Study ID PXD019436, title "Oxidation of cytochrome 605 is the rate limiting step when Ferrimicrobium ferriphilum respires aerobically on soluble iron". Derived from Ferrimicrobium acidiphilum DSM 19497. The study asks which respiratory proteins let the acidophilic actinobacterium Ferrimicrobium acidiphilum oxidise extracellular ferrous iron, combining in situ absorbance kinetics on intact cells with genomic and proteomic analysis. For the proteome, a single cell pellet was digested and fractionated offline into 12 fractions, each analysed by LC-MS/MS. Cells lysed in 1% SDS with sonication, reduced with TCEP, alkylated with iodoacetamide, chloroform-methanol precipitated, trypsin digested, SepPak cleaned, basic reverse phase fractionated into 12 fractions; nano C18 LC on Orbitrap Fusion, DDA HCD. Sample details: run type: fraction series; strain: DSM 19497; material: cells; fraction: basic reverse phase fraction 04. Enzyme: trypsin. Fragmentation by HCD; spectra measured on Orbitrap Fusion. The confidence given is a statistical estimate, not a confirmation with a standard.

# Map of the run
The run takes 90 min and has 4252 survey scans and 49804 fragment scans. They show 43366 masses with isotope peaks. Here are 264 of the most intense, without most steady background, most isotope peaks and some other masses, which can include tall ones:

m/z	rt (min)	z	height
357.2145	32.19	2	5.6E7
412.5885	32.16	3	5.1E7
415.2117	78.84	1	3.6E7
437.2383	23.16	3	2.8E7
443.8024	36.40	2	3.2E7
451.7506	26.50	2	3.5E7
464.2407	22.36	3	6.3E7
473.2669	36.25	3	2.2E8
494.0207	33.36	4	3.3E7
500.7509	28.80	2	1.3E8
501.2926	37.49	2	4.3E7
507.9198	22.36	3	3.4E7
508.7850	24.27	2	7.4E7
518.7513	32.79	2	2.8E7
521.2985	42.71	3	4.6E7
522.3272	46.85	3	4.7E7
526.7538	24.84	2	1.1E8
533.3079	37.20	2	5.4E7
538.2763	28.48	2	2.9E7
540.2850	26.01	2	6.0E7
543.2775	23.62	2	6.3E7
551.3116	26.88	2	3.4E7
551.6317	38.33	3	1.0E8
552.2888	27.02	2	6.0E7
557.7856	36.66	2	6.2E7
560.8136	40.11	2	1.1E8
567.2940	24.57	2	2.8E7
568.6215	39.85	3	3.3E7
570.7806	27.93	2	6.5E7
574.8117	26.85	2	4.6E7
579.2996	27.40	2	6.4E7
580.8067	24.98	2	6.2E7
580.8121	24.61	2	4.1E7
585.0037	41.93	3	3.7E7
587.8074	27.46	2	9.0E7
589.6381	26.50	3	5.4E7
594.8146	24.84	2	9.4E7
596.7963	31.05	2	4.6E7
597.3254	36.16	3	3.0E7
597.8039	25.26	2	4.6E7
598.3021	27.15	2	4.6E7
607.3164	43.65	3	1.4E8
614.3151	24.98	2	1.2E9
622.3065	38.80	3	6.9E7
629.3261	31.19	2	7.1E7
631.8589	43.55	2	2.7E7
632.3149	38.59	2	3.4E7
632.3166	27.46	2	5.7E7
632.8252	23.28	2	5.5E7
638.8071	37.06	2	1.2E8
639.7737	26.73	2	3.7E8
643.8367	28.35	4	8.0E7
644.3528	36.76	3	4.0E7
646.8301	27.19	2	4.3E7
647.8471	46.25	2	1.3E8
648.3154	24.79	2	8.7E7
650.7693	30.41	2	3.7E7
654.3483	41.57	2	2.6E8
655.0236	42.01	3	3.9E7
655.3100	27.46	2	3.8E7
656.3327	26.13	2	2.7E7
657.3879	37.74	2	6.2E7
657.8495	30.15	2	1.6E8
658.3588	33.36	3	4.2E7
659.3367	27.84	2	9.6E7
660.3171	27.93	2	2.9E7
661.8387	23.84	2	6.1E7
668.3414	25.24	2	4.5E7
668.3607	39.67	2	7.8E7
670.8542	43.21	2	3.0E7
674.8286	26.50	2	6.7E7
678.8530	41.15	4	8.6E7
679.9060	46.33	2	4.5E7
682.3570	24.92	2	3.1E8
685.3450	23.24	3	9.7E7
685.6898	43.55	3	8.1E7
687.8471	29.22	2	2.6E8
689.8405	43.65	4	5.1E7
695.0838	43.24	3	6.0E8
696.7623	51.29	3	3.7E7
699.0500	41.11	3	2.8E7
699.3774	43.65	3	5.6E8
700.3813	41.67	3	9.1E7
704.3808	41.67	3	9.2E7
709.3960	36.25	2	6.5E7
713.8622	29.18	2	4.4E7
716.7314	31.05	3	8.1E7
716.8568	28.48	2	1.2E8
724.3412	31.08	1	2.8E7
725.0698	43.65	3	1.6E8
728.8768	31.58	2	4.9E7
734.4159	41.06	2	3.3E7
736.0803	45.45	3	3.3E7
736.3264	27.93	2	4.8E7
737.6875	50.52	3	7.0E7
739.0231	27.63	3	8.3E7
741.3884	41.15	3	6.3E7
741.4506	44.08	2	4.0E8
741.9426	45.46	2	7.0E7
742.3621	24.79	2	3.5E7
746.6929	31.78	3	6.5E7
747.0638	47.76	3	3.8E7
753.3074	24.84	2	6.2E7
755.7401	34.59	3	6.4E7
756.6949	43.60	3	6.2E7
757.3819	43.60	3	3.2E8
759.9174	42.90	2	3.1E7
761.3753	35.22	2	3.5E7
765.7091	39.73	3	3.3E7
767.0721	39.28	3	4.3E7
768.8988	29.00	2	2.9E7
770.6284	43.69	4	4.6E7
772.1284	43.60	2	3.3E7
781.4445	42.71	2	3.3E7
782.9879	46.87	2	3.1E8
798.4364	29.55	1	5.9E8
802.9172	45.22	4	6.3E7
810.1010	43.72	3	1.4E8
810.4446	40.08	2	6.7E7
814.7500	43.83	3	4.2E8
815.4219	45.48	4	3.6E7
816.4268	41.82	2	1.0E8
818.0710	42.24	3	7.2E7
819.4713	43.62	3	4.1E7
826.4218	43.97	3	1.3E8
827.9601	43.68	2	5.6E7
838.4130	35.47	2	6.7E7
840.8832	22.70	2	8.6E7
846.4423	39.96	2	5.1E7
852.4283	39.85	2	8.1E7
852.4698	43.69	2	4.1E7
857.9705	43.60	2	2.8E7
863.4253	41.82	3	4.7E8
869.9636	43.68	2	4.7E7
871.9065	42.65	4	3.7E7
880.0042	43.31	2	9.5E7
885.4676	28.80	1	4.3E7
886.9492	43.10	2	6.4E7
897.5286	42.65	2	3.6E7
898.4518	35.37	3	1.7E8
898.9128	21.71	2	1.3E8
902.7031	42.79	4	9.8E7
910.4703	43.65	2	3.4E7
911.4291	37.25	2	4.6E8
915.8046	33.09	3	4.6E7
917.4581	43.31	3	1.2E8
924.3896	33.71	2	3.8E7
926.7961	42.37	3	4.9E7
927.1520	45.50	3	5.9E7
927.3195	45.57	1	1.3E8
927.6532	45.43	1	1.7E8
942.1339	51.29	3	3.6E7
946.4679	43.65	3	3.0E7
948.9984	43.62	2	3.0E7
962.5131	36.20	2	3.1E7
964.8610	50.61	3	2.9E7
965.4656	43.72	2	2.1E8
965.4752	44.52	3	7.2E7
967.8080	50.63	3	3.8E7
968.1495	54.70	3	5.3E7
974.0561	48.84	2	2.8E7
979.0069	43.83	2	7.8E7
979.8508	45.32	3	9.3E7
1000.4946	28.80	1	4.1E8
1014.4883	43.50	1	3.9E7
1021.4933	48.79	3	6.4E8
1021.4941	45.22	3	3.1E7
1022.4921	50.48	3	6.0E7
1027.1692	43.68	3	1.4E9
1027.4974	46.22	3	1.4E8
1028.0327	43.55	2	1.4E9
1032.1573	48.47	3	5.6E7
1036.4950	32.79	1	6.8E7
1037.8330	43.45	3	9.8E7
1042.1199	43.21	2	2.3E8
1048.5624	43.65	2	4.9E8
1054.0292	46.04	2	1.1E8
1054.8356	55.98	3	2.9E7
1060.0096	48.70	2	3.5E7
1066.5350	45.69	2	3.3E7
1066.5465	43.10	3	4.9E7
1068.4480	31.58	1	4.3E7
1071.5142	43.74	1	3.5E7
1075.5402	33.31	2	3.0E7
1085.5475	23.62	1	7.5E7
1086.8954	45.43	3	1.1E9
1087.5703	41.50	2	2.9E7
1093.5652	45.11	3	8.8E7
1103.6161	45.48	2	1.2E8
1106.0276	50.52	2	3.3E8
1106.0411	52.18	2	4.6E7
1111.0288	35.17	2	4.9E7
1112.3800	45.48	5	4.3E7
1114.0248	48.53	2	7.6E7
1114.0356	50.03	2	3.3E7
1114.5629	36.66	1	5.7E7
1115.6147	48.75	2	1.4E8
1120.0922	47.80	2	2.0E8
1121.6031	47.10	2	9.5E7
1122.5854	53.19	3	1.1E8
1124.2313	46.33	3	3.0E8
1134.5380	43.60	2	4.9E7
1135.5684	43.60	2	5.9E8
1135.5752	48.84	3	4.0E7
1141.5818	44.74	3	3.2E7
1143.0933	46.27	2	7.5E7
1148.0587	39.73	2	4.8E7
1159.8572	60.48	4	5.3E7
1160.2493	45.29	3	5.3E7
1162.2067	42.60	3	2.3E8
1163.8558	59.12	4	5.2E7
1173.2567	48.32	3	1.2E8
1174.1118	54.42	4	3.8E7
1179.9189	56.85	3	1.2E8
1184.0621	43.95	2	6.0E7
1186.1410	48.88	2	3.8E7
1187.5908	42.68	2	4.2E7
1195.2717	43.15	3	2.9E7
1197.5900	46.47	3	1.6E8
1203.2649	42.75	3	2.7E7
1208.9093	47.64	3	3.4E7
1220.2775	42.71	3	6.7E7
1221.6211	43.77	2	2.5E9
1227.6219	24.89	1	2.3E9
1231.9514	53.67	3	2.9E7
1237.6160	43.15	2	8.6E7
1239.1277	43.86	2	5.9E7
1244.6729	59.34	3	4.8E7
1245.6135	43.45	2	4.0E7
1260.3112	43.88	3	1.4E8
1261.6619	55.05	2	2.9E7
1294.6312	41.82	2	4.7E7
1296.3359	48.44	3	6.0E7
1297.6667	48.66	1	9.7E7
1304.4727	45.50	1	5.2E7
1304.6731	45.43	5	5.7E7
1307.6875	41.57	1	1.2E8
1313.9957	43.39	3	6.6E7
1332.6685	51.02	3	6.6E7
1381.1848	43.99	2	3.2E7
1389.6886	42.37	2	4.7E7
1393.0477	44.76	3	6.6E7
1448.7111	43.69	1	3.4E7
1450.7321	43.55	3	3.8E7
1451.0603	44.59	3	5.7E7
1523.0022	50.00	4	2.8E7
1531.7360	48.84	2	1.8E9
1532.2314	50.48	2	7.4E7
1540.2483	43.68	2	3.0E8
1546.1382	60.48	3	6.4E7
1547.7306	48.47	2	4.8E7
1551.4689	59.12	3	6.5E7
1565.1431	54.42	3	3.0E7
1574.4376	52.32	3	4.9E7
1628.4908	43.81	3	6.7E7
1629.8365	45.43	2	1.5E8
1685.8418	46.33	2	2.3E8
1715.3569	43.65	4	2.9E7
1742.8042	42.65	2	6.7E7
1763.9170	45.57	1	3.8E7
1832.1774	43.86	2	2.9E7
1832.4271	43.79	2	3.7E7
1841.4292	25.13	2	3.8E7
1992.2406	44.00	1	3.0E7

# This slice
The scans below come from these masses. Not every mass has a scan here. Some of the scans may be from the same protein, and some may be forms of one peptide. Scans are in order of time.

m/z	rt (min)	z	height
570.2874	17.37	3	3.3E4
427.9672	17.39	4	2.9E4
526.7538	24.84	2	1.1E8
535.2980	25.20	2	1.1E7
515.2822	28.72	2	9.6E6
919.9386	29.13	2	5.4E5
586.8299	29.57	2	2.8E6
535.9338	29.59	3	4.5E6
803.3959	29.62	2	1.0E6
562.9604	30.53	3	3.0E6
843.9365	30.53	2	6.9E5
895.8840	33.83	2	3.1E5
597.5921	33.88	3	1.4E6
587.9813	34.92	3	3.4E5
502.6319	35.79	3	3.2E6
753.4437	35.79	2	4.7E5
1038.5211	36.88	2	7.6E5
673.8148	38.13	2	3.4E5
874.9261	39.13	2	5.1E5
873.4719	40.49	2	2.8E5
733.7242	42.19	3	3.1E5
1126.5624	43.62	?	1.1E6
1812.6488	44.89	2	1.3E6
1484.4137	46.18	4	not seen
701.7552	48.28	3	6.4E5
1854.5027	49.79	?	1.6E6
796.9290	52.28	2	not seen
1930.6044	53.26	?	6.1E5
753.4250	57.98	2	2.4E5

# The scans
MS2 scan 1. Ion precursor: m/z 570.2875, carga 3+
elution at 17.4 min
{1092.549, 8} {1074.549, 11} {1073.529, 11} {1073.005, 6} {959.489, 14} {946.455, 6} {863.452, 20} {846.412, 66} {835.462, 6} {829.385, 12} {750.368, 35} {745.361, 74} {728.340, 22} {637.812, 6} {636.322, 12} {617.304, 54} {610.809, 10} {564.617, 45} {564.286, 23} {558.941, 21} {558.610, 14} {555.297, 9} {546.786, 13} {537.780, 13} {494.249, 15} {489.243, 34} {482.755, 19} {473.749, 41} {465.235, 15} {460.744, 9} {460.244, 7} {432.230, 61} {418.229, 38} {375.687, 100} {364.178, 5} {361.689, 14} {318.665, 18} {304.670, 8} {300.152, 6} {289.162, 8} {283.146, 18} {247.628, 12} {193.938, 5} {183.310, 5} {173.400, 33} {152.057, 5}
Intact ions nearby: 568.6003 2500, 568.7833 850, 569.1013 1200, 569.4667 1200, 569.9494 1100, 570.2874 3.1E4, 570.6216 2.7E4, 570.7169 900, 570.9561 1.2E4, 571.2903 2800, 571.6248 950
Ion assignments:
289.16 → y2 +NR
489.24 → y4 +AE
617.30 → y5 +Q
745.36 → y6 +Q
846.41 → y7 +T
959.49 → y8 +L
1073.53 → y9 +N
494.25 → b4
247.63 → b4(2+)
283.15 → b5(2+) +A
636.32 → b6 +A
318.67 → b6(2+)
750.37 → b7 +N
375.69 → b7(2+)
863.45 → b8 +L
432.23 → b8(2+)
482.76 → b9(2+) +T
1092.55 → b10 +Q
546.79 → b10(2+)
610.81 → b11(2+) +Q
300.15 → y5-H2O(2+)
728.34 → y6-NH3
364.18 → y6-H2O(2+)
829.39 → y7-NH3
473.75 → b9-H2O(2+)
1074.55 → b10-H2O
537.78 → b10-H2O(2+)
637.81 → b12-NH3(2+)
835.46 → a8
564.29 → prec-H2O(3+)
564.62 → prec-NH3(3+)
Rank 1: AREHAANLTQQAENR
Reliability: 0.99

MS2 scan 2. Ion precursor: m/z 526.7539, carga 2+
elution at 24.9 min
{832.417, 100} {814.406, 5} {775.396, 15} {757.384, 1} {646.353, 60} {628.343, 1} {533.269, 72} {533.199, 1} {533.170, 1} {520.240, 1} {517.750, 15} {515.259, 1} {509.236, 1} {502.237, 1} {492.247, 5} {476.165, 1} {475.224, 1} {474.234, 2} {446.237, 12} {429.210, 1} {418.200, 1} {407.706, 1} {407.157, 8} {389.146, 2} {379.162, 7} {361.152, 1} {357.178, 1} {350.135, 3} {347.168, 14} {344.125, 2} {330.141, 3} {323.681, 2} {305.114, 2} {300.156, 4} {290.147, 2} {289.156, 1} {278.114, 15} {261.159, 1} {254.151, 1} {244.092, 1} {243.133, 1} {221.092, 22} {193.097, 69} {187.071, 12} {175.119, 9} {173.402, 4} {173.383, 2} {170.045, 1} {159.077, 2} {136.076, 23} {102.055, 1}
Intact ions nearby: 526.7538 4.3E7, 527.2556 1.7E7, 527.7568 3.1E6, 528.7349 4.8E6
Ion assignments:
175.12 → y1 +R
290.15 → y2 +D
347.17 → y3 +G
446.24 → y4 +V
533.27 → y5 +S
646.35 → y6 +I
323.68 → y6(2+)
775.40 → y7 +E
832.42 → y8 +G
221.09 → b2 +GY
278.11 → b3 +G
407.16 → b4 +E
520.24 → b5 +I
330.14 → y3-NH3
429.21 → y4-NH3
515.26 → y5-H2O
628.34 → y6-H2O
757.38 → y7-H2O
814.41 → y8-H2O
407.71 → y8-H2O(2+)
389.15 → b4-H2O
193.10 → a2
379.16 → a4
492.25 → a5
517.75 → prec-H2O(2+)
159.08 → GE-CO internal
187.07 → GE internal
243.13 → EI internal
300.16 → GEI internal
350.14 → YGE internal
102.06 → immonium E
136.08 → immonium Y
Rank 1: GYGEISVGDR
Reliability: 0.99

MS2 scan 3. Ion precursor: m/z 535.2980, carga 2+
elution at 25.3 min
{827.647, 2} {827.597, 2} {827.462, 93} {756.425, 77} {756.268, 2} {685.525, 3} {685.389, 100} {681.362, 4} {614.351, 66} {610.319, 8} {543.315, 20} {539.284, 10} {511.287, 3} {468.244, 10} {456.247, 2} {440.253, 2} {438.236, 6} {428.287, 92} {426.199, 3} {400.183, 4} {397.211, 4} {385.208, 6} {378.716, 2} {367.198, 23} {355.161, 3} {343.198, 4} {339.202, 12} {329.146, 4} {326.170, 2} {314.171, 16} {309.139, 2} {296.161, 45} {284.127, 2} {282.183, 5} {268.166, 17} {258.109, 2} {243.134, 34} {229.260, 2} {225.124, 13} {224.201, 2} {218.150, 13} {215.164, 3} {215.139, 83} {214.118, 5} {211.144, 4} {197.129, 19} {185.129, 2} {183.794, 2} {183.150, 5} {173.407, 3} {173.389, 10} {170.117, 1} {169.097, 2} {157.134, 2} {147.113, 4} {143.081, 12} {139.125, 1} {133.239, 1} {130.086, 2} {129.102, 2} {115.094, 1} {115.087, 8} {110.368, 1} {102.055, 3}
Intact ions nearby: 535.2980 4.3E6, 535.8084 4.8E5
Ion assignments:
147.11 → y1 +K
218.15 → y2 +A
428.29 → y4 +PI
543.32 → y5 +D
614.35 → y6 +A
685.39 → y7 +A
343.20 → y7(2+)
756.43 → y8 +A
378.72 → y8(2+)
827.46 → y9 +A
243.13 → b2 +EL
314.17 → b3 +A
385.21 → b4 +A
456.25 → b5 +A
129.10 → y1-H2O
130.09 → y1-NH3
225.12 → b2-H2O
296.16 → b3-H2O
367.20 → b4-H2O
438.24 → b5-H2O
102.06 → a1
215.14 → a2
115.09 → AA-CO internal
143.08 → AA internal
157.13 → LA-CO internal
183.15 → PI-CO internal
185.13 → LA internal
211.14 → PI internal
214.12 → AAA internal
258.11 → AAD internal
282.18 → PIA internal
326.17 → DPI internal
329.15 → AAAD internal
355.16 → AADP internal
397.21 → ADPI internal
Rank 1: ELAAAADPIAK
Reliability: 0.99

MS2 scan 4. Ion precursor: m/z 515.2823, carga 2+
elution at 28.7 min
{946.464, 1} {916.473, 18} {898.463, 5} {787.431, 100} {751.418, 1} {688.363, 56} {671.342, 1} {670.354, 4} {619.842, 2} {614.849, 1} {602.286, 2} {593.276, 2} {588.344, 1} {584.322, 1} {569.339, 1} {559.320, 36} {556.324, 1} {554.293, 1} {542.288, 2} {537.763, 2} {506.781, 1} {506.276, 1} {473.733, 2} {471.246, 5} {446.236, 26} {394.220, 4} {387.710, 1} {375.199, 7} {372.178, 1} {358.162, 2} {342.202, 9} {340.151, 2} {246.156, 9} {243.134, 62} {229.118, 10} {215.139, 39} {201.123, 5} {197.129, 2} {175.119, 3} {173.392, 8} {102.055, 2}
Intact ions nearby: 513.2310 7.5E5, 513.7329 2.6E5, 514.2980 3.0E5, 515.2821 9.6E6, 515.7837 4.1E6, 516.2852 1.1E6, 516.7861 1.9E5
Ion assignments:
175.12 → y1 +R
246.16 → y2 +A
375.20 → y3 +Q[+0.9840]
446.24 → y4 +A
559.32 → y5 +L
688.36 → y6 +E
787.43 → y7 +V
394.22 → y7(2+)
916.47 → y8 +E
243.13 → b2 +LE
342.20 → b3 +V
471.25 → b4 +E
542.29 → y5-NH3
670.35 → y6-H2O
671.34 → y6-NH3
898.46 → y8-H2O
215.14 → a2
506.28 → prec-H2O(2+)
201.12 → EV-CO internal
229.12 → EV internal
340.15 → EVE-H2O internal
358.16 → EVE internal
102.06 → immonium E
Rank 1: LEVELAQ[+0.9840]AR
Reliability: 0.99

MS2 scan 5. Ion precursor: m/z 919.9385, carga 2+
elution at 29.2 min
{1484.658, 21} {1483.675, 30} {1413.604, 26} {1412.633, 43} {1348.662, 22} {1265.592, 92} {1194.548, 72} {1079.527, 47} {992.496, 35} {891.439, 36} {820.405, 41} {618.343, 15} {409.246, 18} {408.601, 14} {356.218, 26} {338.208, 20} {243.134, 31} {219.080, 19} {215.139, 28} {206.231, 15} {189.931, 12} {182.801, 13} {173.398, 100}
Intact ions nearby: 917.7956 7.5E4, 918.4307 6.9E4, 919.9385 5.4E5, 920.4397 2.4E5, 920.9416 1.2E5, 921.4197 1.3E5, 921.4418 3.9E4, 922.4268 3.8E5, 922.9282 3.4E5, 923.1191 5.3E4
Ion assignments:
618.34 → y6
820.41 → y8 +SN[+0.9840]
891.44 → y9 +A
992.50 → y10 +T
1079.53 → y11 +S
1194.55 → y12 +D
1265.59 → y13 +A
1412.63 → y14 +M[+15.9949]
1483.68 → y15 +A
243.13 → b2 +EI
356.22 → b3 +L
338.21 → b3-H2O
409.25 → b4-H2O
215.14 → a2
219.08 → AM[+15.9949] internal
Rank 1: EILAM[+15.9949]ADSTASN[+0.9840]TVEAAK
Reliability: 0.95

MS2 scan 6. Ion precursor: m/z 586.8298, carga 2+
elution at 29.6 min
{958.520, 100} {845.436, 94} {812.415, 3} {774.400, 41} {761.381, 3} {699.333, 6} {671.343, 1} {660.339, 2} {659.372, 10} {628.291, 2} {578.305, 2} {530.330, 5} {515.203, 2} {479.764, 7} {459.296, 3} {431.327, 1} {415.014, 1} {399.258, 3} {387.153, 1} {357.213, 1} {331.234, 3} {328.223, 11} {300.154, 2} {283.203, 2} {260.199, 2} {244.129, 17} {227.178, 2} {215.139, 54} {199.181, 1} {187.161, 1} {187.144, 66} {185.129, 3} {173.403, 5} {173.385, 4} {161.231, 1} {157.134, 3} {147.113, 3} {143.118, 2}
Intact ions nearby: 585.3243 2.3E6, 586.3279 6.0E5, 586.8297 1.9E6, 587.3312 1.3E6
Ion assignments:
147.11 → y1 +K
260.20 → y2 +I
331.23 → y3 +A
459.30 → y4 +Q
530.33 → y5 +A
659.37 → y6 +E
774.40 → y7 +D
845.44 → y8 +A
958.52 → y9 +I
479.76 → y9(2+)
215.14 → b2 +TL
328.22 → b3 +I
399.26 → b4 +A
187.14 → a2
157.13 → IA-CO internal
185.13 → IA internal
300.15 → IAD internal
387.15 → ADEA internal
Rank 1: TLIADEAQAIK
Reliability: 0.99

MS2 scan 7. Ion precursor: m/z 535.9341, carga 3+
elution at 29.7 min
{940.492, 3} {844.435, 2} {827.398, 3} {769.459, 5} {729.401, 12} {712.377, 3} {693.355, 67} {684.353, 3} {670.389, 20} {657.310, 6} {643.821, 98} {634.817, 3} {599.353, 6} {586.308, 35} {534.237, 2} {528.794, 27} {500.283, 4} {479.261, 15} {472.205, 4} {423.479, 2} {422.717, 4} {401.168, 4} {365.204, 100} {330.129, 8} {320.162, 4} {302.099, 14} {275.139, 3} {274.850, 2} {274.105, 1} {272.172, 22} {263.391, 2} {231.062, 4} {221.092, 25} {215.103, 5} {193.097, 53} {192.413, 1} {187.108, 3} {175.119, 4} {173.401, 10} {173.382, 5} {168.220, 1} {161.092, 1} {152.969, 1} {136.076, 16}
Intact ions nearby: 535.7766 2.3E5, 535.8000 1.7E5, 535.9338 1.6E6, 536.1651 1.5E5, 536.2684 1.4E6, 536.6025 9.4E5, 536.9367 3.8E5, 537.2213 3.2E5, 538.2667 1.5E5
Ion assignments:
175.12 → y1 +R
729.40 → y6
365.20 → y6(2+)
844.44 → y7 +D
422.72 → y7(2+)
479.26 → y8(2+) +I
528.79 → y9(2+) +V
586.31 → y10(2+) +D
643.82 → y11(2+) +D
693.36 → y12(2+) +V
221.09 → b2 +GY
320.16 → b3 +V
712.38 → y6-NH3
827.40 → y7-NH3
940.49 → y8-NH3
634.82 → y11-H2O(2+)
684.35 → y12-H2O(2+)
193.10 → a2
187.11 → VD-CO internal
215.10 → VD internal
231.06 → DD internal
330.13 → VDD internal
136.08 → immonium Y
Rank 1: GYVDDVIDPAETRR
Reliability: 0.99

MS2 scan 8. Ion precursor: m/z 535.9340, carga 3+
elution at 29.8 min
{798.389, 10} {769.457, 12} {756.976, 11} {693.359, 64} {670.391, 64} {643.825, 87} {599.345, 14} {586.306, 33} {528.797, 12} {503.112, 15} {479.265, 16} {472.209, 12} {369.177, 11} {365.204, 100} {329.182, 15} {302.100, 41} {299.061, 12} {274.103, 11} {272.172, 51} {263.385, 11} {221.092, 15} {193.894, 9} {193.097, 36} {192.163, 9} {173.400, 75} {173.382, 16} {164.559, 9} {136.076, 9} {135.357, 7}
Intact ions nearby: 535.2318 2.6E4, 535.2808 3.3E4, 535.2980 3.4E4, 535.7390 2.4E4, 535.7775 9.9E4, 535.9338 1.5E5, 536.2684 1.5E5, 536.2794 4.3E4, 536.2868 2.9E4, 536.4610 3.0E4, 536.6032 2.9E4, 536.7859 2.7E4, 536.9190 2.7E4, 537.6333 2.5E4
The same precursor as scan 7 and at about the same time. The peaks in common include that scan's b2, y6(2+), y8(2+), y9(2+), y10(2+), y11(2+) and y12(2+).
Ion assignments:
365.20 → y6(2+)
479.27 → y8(2+) +ID
528.80 → y9(2+) +V
586.31 → y10(2+) +D
643.83 → y11(2+) +D
693.36 → y12(2+) +V
221.09 → b2 +GY
193.10 → a2
136.08 → immonium Y
Rank 1: GYVDDVIDPAETRR
Reliability: 0.90

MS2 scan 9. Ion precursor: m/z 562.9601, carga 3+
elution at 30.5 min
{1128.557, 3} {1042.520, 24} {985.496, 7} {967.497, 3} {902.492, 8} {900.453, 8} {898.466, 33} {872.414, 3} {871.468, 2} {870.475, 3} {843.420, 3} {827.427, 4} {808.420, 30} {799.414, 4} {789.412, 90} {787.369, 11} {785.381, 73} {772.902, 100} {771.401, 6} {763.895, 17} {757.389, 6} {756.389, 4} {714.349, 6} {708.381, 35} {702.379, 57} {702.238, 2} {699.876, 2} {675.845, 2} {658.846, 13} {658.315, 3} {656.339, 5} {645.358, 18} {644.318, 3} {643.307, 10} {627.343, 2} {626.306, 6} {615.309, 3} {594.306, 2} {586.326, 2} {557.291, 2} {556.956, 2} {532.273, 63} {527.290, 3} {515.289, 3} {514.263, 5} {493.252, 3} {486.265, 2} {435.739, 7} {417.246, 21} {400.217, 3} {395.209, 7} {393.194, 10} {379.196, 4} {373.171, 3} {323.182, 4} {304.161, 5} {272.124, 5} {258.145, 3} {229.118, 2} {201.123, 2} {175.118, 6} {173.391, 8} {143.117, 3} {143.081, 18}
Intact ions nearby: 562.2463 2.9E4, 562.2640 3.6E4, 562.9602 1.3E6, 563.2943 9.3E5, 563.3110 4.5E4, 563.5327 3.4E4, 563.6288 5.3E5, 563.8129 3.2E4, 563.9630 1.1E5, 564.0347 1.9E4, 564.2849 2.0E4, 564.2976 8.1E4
Ion assignments:
175.12 → y1 +R
304.16 → y2 +E
417.25 → y3 +L
532.27 → y4 +D
645.36 → y5 +L
323.18 → y5(2+)
702.38 → y6 +G
789.41 → y7 +S
395.21 → y7(2+)
902.49 → y8 +I
658.85 → y11(2+) +REE
708.38 → y12(2+) +V
772.90 → y13(2+) +Q[+0.9840]
808.42 → y14(2+) +A
143.08 → b2 +AA
272.12 → b3 +Q[+0.9840]
527.29 → b5 +VR
656.34 → b6 +E
785.38 → b7 +E
393.19 → b7(2+)
898.47 → b8 +I
985.50 → b9 +S
493.25 → b9(2+)
1042.52 → b10 +G
400.22 → y3-NH3
514.26 → y4-H2O
627.34 → y5-H2O
771.40 → y7-H2O
763.90 → y13-H2O(2+)
799.41 → y14-H2O(2+)
757.39 → a7
870.48 → a8
556.96 → prec-H2O(3+)
557.29 → prec-NH3(3+)
201.12 → IS internal
229.12 → Q[+0.9840]V internal
258.15 → ISG internal
373.17 → SGLD internal
Rank 1: AAQ[+0.9840]VREEISGLDLER
Reliability: 0.99

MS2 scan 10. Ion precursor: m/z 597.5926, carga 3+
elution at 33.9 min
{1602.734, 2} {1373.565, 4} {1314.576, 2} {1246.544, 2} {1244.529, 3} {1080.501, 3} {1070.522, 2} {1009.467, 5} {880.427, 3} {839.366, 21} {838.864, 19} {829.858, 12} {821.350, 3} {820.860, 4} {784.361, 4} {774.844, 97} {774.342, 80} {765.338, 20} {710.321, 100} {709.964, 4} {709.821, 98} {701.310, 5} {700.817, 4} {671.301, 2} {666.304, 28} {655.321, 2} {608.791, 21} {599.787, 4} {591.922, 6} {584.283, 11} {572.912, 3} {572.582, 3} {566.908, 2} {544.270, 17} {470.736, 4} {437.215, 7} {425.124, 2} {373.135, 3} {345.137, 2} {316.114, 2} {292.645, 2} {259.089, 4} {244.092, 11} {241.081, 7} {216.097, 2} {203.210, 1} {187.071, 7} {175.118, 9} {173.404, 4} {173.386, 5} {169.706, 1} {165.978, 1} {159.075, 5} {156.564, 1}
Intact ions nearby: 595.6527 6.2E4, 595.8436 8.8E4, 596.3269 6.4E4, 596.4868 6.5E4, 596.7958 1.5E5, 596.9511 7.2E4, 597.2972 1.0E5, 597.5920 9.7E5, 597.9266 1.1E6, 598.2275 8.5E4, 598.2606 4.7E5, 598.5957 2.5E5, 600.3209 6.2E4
Ion assignments:
175.12 → y1 +R
437.22 → y3 +FD
584.28 → y4 +F
292.65 → y4(2+)
655.32 → y5 +A
784.36 → y6 +E
470.74 → y7(2+) +R
544.27 → y8(2+) +F
608.79 → y9(2+) +E
666.30 → y10(2+) +D
709.82 → y11(2+) +S
774.34 → y12(2+) +E
838.86 → y13(2+) +E
244.09 → b3 +GGE
373.14 → b4 +E
599.79 → y9-H2O(2+)
1314.58 → y10-NH3
700.82 → y11-H2O(2+)
701.31 → y11-NH3(2+)
765.34 → y12-H2O(2+)
829.86 → y13-H2O(2+)
216.10 → a3
591.92 → prec-NH3(3+)
159.08 → GE-CO internal
187.07 → GE internal
316.11 → GEE internal
710.32 → y11(2+) M+1
774.84 → y12(2+) M+1
839.37 → y13(2+) M+1
Rank 1: GGEESDEFREAFFDR
Reliability: 0.99

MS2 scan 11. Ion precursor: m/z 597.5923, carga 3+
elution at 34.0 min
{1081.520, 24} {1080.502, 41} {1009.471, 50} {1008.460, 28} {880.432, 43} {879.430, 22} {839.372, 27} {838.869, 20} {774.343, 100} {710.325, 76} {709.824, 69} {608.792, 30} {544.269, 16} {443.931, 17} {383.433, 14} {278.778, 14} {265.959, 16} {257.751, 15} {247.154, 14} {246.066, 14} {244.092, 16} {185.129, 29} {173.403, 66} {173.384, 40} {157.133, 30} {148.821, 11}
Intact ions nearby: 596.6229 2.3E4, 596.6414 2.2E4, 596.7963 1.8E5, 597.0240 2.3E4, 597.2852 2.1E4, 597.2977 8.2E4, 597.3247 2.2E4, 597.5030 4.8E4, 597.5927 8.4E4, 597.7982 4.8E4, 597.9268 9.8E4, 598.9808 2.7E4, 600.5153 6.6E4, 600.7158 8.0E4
The same precursor as scan 10 and at about the same time. The peaks in common include scan 10's b3, y8(2+), y9(2+), y11(2+), y12(2+) and y13(2+).
Ion assignments:
544.27 → y8(2+)
608.79 → y9(2+) +E
709.82 → y11(2+) +SD
774.34 → y12(2+) +E
838.87 → y13(2+) +E
244.09 → b3 +GGE
710.33 → y11(2+) M+1
839.37 → y13(2+) M+1
Rank 1: GGEESDEFREAFFDR
Reliability: 0.90

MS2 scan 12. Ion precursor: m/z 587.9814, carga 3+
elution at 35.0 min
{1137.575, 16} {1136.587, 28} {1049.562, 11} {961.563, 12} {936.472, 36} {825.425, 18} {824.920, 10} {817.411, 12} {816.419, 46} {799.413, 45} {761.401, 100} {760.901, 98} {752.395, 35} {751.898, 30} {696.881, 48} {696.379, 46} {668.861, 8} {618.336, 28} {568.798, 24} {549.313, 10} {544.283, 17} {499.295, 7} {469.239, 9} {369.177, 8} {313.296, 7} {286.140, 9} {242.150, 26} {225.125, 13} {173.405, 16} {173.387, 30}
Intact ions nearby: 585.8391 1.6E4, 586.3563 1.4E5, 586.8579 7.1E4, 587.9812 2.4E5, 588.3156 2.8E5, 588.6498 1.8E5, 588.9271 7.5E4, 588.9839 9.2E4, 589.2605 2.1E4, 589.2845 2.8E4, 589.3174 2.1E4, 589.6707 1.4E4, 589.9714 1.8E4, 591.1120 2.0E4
Ion assignments:
549.31 → y5
799.41 → y7 +SY
936.47 → y8 +H
1049.56 → y9 +L
1136.59 → y10 +S
568.80 → y10(2+)
618.34 → y11(2+) +V
696.38 → y13(2+) +GV
760.90 → y14(2+) +E
824.92 → y15(2+) +Q
242.15 → b2 +IQ
751.90 → y14-H2O(2+)
752.40 → y14-NH3(2+)
816.42 → y15-NH3(2+)
225.13 → b2-NH3
286.14 → EGV internal
696.88 → y13(2+) M+1
761.40 → y14(2+) M+1
825.43 → y15(2+) M+1
Rank 1: IQEGVVSLHSYGGIFR
Reliability: 0.99

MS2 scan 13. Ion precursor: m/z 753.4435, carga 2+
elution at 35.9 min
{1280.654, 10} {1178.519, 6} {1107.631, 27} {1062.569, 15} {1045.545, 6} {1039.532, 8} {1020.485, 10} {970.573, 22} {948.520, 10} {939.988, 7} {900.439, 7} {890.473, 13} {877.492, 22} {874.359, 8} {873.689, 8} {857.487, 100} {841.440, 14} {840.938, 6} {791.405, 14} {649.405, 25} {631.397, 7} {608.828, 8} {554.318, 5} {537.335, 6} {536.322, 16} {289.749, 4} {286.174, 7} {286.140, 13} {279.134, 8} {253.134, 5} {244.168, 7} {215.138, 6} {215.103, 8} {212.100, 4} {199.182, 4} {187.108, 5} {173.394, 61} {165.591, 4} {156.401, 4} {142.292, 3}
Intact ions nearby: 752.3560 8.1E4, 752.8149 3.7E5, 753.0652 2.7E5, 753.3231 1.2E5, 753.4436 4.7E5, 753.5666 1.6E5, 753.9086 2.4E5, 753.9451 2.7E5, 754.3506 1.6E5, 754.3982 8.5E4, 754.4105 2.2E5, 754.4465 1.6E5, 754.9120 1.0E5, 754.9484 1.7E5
Ion assignments:
857.49 → y8
970.57 → y9 +L
1107.63 → y10 +H
554.32 → y10(2+)
286.17 → b3 +LAT
536.32 → b5 +IH
649.41 → b6 +L
631.40 → b6-H2O
Rank 1: LATIHLPGILSSQR
Reliability: 0.90

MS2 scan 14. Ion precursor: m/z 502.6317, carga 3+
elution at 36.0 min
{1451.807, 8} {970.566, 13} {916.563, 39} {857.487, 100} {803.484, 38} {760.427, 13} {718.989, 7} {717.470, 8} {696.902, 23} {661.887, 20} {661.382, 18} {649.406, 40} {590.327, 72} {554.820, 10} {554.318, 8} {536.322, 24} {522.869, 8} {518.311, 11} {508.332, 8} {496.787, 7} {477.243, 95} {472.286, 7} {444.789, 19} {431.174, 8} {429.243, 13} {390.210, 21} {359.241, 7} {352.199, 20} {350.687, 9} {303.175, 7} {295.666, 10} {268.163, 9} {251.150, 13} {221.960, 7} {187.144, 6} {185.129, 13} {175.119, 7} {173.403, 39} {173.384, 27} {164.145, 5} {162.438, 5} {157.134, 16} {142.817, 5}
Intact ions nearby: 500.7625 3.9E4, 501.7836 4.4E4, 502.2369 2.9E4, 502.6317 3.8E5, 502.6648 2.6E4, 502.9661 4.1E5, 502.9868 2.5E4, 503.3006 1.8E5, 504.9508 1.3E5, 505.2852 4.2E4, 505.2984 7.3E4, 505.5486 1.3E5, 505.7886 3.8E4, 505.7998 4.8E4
The same neutral mass as scan 13, at another charge and at about the same time. Shared peaks include that scan's b5, b6, y8, y9 and y10(2+).
Ion assignments:
175.12 → y1 +R
303.18 → y2 +Q
390.21 → y3 +S
477.24 → y4 +S
590.33 → y5 +L
295.67 → y5(2+)
760.43 → y7 +GI
857.49 → y8 +P
429.24 → y8(2+)
970.57 → y9 +L
554.32 → y10(2+) +H
661.38 → y12(2+) +TI
696.90 → y13(2+) +A
185.13 → b2 +LA
536.32 → b5 +TIH
649.41 → b6 +L
803.48 → b8 +PG
916.56 → b9 +I
268.16 → b3-H2O
518.31 → b5-H2O
157.13 → a2
251.15 → IH internal
352.20 → TIH internal
554.82 → y10(2+) M+1
661.89 → y12(2+) M+1
Rank 1: LATIHLPGILSSQR
Reliability: 0.99

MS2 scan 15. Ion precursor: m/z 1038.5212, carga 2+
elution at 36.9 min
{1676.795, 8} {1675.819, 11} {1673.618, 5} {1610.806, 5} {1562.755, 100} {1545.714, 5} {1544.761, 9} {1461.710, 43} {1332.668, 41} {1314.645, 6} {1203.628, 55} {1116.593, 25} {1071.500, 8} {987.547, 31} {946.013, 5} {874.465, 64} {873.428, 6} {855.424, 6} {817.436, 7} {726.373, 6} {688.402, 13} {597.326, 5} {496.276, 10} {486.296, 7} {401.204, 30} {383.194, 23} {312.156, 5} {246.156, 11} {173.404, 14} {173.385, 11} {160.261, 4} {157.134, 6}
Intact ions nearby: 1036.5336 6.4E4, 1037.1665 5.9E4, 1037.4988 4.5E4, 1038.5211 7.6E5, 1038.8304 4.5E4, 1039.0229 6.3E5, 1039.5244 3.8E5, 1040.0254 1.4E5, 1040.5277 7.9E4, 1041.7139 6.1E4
Ion assignments:
246.16 → y2 +AR
688.40 → y6
817.44 → y7 +E
874.47 → y8 +G
987.55 → y9 +L
1116.59 → y10 +E
1203.63 → y11 +S
1332.67 → y12 +E
1461.71 → y13 +Q[+0.9840]
1562.76 → y14 +T
401.20 → b4
873.43 → b8
1314.65 → y12-H2O
1544.76 → y14-H2O
1545.71 → y14-NH3
383.19 → b4-H2O
496.28 → b5-H2O
597.33 → b6-H2O
726.37 → b7-H2O
157.13 → a2
Rank 1: ALDTITQ[+0.9840]ESELGETELVAR
Reliability: 0.99

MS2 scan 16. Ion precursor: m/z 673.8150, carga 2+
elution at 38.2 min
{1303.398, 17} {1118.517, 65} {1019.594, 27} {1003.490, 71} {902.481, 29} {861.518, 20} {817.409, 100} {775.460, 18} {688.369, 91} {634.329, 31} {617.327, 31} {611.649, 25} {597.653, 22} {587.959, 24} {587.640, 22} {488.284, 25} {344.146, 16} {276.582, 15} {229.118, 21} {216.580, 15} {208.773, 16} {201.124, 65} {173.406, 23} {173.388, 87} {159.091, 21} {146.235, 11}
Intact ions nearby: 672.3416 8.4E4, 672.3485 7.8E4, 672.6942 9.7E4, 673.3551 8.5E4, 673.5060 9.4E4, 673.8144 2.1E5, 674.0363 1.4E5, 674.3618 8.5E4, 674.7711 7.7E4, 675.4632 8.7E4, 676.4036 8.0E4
Ion assignments:
488.28 → y4
617.33 → y5 +E
688.37 → y6 +A
817.41 → y7 +E
1003.49 → y8 +W
1118.52 → y9 +D
229.12 → b2 +DL
344.15 → b3 +D
201.12 → a2
159.09 → immonium W
Rank 1: DLDWEAELAER
Reliability: 0.99

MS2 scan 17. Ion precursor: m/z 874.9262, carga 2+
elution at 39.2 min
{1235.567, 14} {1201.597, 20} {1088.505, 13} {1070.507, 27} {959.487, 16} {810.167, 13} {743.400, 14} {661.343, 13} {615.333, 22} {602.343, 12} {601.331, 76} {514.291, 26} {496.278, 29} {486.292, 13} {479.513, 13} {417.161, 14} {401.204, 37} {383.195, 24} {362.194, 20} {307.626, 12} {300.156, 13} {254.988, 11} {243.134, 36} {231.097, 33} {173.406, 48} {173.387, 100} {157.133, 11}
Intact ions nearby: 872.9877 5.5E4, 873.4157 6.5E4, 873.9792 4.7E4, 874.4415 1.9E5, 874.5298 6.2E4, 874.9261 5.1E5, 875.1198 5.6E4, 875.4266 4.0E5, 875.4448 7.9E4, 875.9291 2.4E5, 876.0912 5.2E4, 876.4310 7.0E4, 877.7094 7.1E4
Ion assignments:
362.19 → y3 +TEL
661.34 → y6 +LGE
1235.57 → y11
300.16 → b3 +ALD
401.20 → b4 +T
514.29 → b5 +I
615.33 → b6 +T
743.40 → b7 +Q
1088.51 → b10 +ESE
1201.60 → b11 +L
243.13 → y2-H2O
383.20 → b4-H2O
496.28 → b5-H2O
1070.51 → b10-H2O
157.13 → a2
486.29 → a5
231.10 → ET internal
417.16 → GETE internal
Rank 1: ALDTITQESELGETEL
Reliability: 0.99

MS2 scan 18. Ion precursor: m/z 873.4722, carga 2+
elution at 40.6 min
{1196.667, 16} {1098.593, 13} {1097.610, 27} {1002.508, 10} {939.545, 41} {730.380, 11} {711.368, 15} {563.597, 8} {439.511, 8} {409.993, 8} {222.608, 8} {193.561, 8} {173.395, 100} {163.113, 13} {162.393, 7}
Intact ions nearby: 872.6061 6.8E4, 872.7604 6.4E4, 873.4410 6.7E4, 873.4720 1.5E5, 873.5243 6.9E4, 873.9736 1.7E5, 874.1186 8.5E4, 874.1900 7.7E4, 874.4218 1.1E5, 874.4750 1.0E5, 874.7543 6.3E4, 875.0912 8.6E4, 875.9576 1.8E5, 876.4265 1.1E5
Ion assignments:
939.55 → y9
1097.61 → y11 +SA
1196.67 → y12 +V
Rank 1: TAMFVVSAPLGAALNQR
Reliability: 0.60

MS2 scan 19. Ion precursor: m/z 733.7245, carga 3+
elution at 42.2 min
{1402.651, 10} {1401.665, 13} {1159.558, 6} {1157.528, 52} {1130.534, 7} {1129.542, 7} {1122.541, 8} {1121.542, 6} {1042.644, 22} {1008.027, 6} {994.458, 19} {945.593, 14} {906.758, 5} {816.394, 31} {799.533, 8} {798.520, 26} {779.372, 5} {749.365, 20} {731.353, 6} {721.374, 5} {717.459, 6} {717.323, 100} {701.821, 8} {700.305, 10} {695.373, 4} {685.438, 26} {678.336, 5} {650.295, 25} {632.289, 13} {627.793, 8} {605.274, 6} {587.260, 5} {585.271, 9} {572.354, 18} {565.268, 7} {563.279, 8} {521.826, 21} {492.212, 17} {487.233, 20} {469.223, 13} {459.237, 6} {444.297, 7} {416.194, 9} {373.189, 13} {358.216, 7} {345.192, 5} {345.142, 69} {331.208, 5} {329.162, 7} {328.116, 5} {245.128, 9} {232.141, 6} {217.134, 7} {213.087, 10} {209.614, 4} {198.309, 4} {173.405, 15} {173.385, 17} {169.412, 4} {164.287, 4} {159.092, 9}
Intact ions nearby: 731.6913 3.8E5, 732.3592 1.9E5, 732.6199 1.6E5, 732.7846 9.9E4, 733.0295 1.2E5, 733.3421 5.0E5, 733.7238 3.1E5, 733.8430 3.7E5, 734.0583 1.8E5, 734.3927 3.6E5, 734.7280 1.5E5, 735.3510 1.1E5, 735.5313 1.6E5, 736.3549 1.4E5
Ion assignments:
232.14 → y2 +GR
331.21 → y3 +V
444.30 → y4 +L
572.35 → y5 +Q
685.44 → y6 +I
798.52 → y7 +L
945.59 → y8 +F
1042.64 → y9 +P
521.83 → y9(2+)
1008.03 → y19(2+)
779.37 → b8
469.22 → b10(2+) +TG
994.46 → b11 +G
1157.53 → b12 +Y
627.79 → b13(2+) +P
358.22 → PFL internal
Rank 1: ALDEAAHATGGYPFLIQLVGR
Reliability: 0.99

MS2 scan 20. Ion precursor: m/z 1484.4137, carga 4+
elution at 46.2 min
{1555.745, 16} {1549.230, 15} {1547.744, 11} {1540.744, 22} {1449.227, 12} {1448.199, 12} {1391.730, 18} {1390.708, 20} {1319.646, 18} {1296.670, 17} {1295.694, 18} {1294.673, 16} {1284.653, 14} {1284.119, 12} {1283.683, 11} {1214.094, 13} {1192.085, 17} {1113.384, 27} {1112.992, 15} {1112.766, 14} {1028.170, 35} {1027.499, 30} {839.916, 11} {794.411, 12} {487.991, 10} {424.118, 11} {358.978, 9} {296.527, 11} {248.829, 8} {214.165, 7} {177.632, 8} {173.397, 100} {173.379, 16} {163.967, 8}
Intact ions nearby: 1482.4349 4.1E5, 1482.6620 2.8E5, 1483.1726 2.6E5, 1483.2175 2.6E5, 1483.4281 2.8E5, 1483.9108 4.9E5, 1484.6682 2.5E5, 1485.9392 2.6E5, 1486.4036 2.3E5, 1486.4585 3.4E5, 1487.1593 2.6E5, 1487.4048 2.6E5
Ion assignments: nothing assigned
Rank 1: no confident match

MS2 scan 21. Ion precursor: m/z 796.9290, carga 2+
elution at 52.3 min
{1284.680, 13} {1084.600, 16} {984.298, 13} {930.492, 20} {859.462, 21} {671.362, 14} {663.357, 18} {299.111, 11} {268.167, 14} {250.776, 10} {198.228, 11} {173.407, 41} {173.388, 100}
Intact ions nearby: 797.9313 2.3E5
Ion assignments:
663.36 → y6
859.46 → b8
930.49 → b9 +A
1084.60 → b11 +PG
268.17 → VAP internal
Rank 1: ASVFQQVVAPGIMVF
Reliability: 0.60

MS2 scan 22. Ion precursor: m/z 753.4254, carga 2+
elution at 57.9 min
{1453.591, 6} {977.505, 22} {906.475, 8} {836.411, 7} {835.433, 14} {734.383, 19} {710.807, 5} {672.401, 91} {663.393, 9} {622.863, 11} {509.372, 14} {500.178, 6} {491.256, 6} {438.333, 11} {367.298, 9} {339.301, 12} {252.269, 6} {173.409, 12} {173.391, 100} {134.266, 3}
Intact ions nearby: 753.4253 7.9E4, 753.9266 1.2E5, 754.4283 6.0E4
Ion assignments: nothing assigned
Rank 1: none found

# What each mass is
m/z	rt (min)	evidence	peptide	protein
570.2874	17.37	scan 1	AREHAANLTQQAENR	Cell wall synthesis protein Wag31 (A0A0D8FTG4)
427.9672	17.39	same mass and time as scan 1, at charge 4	AREHAANLTQQAENR	Cell wall synthesis protein Wag31 (A0A0D8FTG4)
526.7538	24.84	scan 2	GYGEISVGDR	paaZ2
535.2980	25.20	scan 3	ELAAAADPIAK	accD52
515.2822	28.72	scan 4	LEVELAQ[+0.9840]AR	Cell wall synthesis protein Wag31 (A0A0D8FTG4)
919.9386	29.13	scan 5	EILAM[+15.9949]ADSTASN[+0.9840]TVEAAK	Cell wall synthesis protein Wag31 (A0A0D8FTG4)
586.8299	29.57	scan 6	TLIADEAQAIK	rapA
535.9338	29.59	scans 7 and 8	GYVDDVIDPAETRR	accD52
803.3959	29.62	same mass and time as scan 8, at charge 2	GYVDDVIDPAETRR	accD52
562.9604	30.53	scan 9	AAQ[+0.9840]VREEISGLDLER	Cell wall synthesis protein Wag31 (A0A0D8FTG4)
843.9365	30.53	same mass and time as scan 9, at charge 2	AAQ[+0.9840]VREEISGLDLER	Cell wall synthesis protein Wag31 (A0A0D8FTG4)
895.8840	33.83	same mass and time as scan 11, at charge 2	GGEESDEFREAFFDR	rapA
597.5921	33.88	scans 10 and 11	GGEESDEFREAFFDR	rapA
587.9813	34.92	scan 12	IQEGVVSLHSYGGIFR	accD52
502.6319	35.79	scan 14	LATIHLPGILSSQR	Orc1-like AAA ATPase domain-containing protein (A0A0D8FSQ2)
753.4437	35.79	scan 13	LATIHLPGILSSQR	Orc1-like AAA ATPase domain-containing protein (A0A0D8FSQ2)
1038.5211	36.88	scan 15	ALDTITQ[+0.9840]ESELGETELVAR	Cell wall synthesis protein Wag31 (A0A0D8FTG4)
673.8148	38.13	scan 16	DLDWEAELAER	rapA
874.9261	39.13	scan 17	ALDTITQESELGETEL	Cell wall synthesis protein Wag31 (A0A0D8FTG4)
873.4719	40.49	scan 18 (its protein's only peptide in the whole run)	TAMFVVSAPLGAALNQR (uncertain)	stp1, if the peptide is right (rests on one peptide)
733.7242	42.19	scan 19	ALDEAAHATGGYPFLIQLVGR	Orc1-like AAA ATPase domain-containing protein (A0A0D8FSQ2)
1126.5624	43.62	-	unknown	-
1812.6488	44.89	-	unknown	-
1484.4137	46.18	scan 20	unknown	-
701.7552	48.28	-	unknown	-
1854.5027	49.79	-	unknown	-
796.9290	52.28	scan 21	ASVFQQVVAPGIMVF (uncertain)	paaZ2, if the peptide is right
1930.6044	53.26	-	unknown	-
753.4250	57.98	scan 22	unknown	-

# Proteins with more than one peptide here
- Scans 1, 4, 5, 9, 15 and 17: 6 peptides of Cell wall synthesis protein Wag31 (FEAC_18950, A0A0D8FTG4). These scans cover residues 46-54, 150-167, 177-206 and 629-647 of its 735 residues.
- Scans 3, 7, 8 and 12: 3 peptides of Putative propionyl-CoA carboxylase beta chain 5 (accD52, A0A0D8FUH9). These scans cover residues 133-148, 443-453 and 475-488 of its 514 residues.
- Scans 6, 10, 11 and 16: 3 peptides of RNA polymerase-associated protein RapA (rapA, A0A0D8FVN3). These scans cover residues 123-137, 683-693 and 991-1001 of its 1333 residues.
- Scans 13, 14 and 19: 2 peptides of Orc1-like AAA ATPase domain-containing protein (FEAC_20330, A0A0D8FSQ2). These scans cover residues 83-96 and 238-258 of its 398 residues.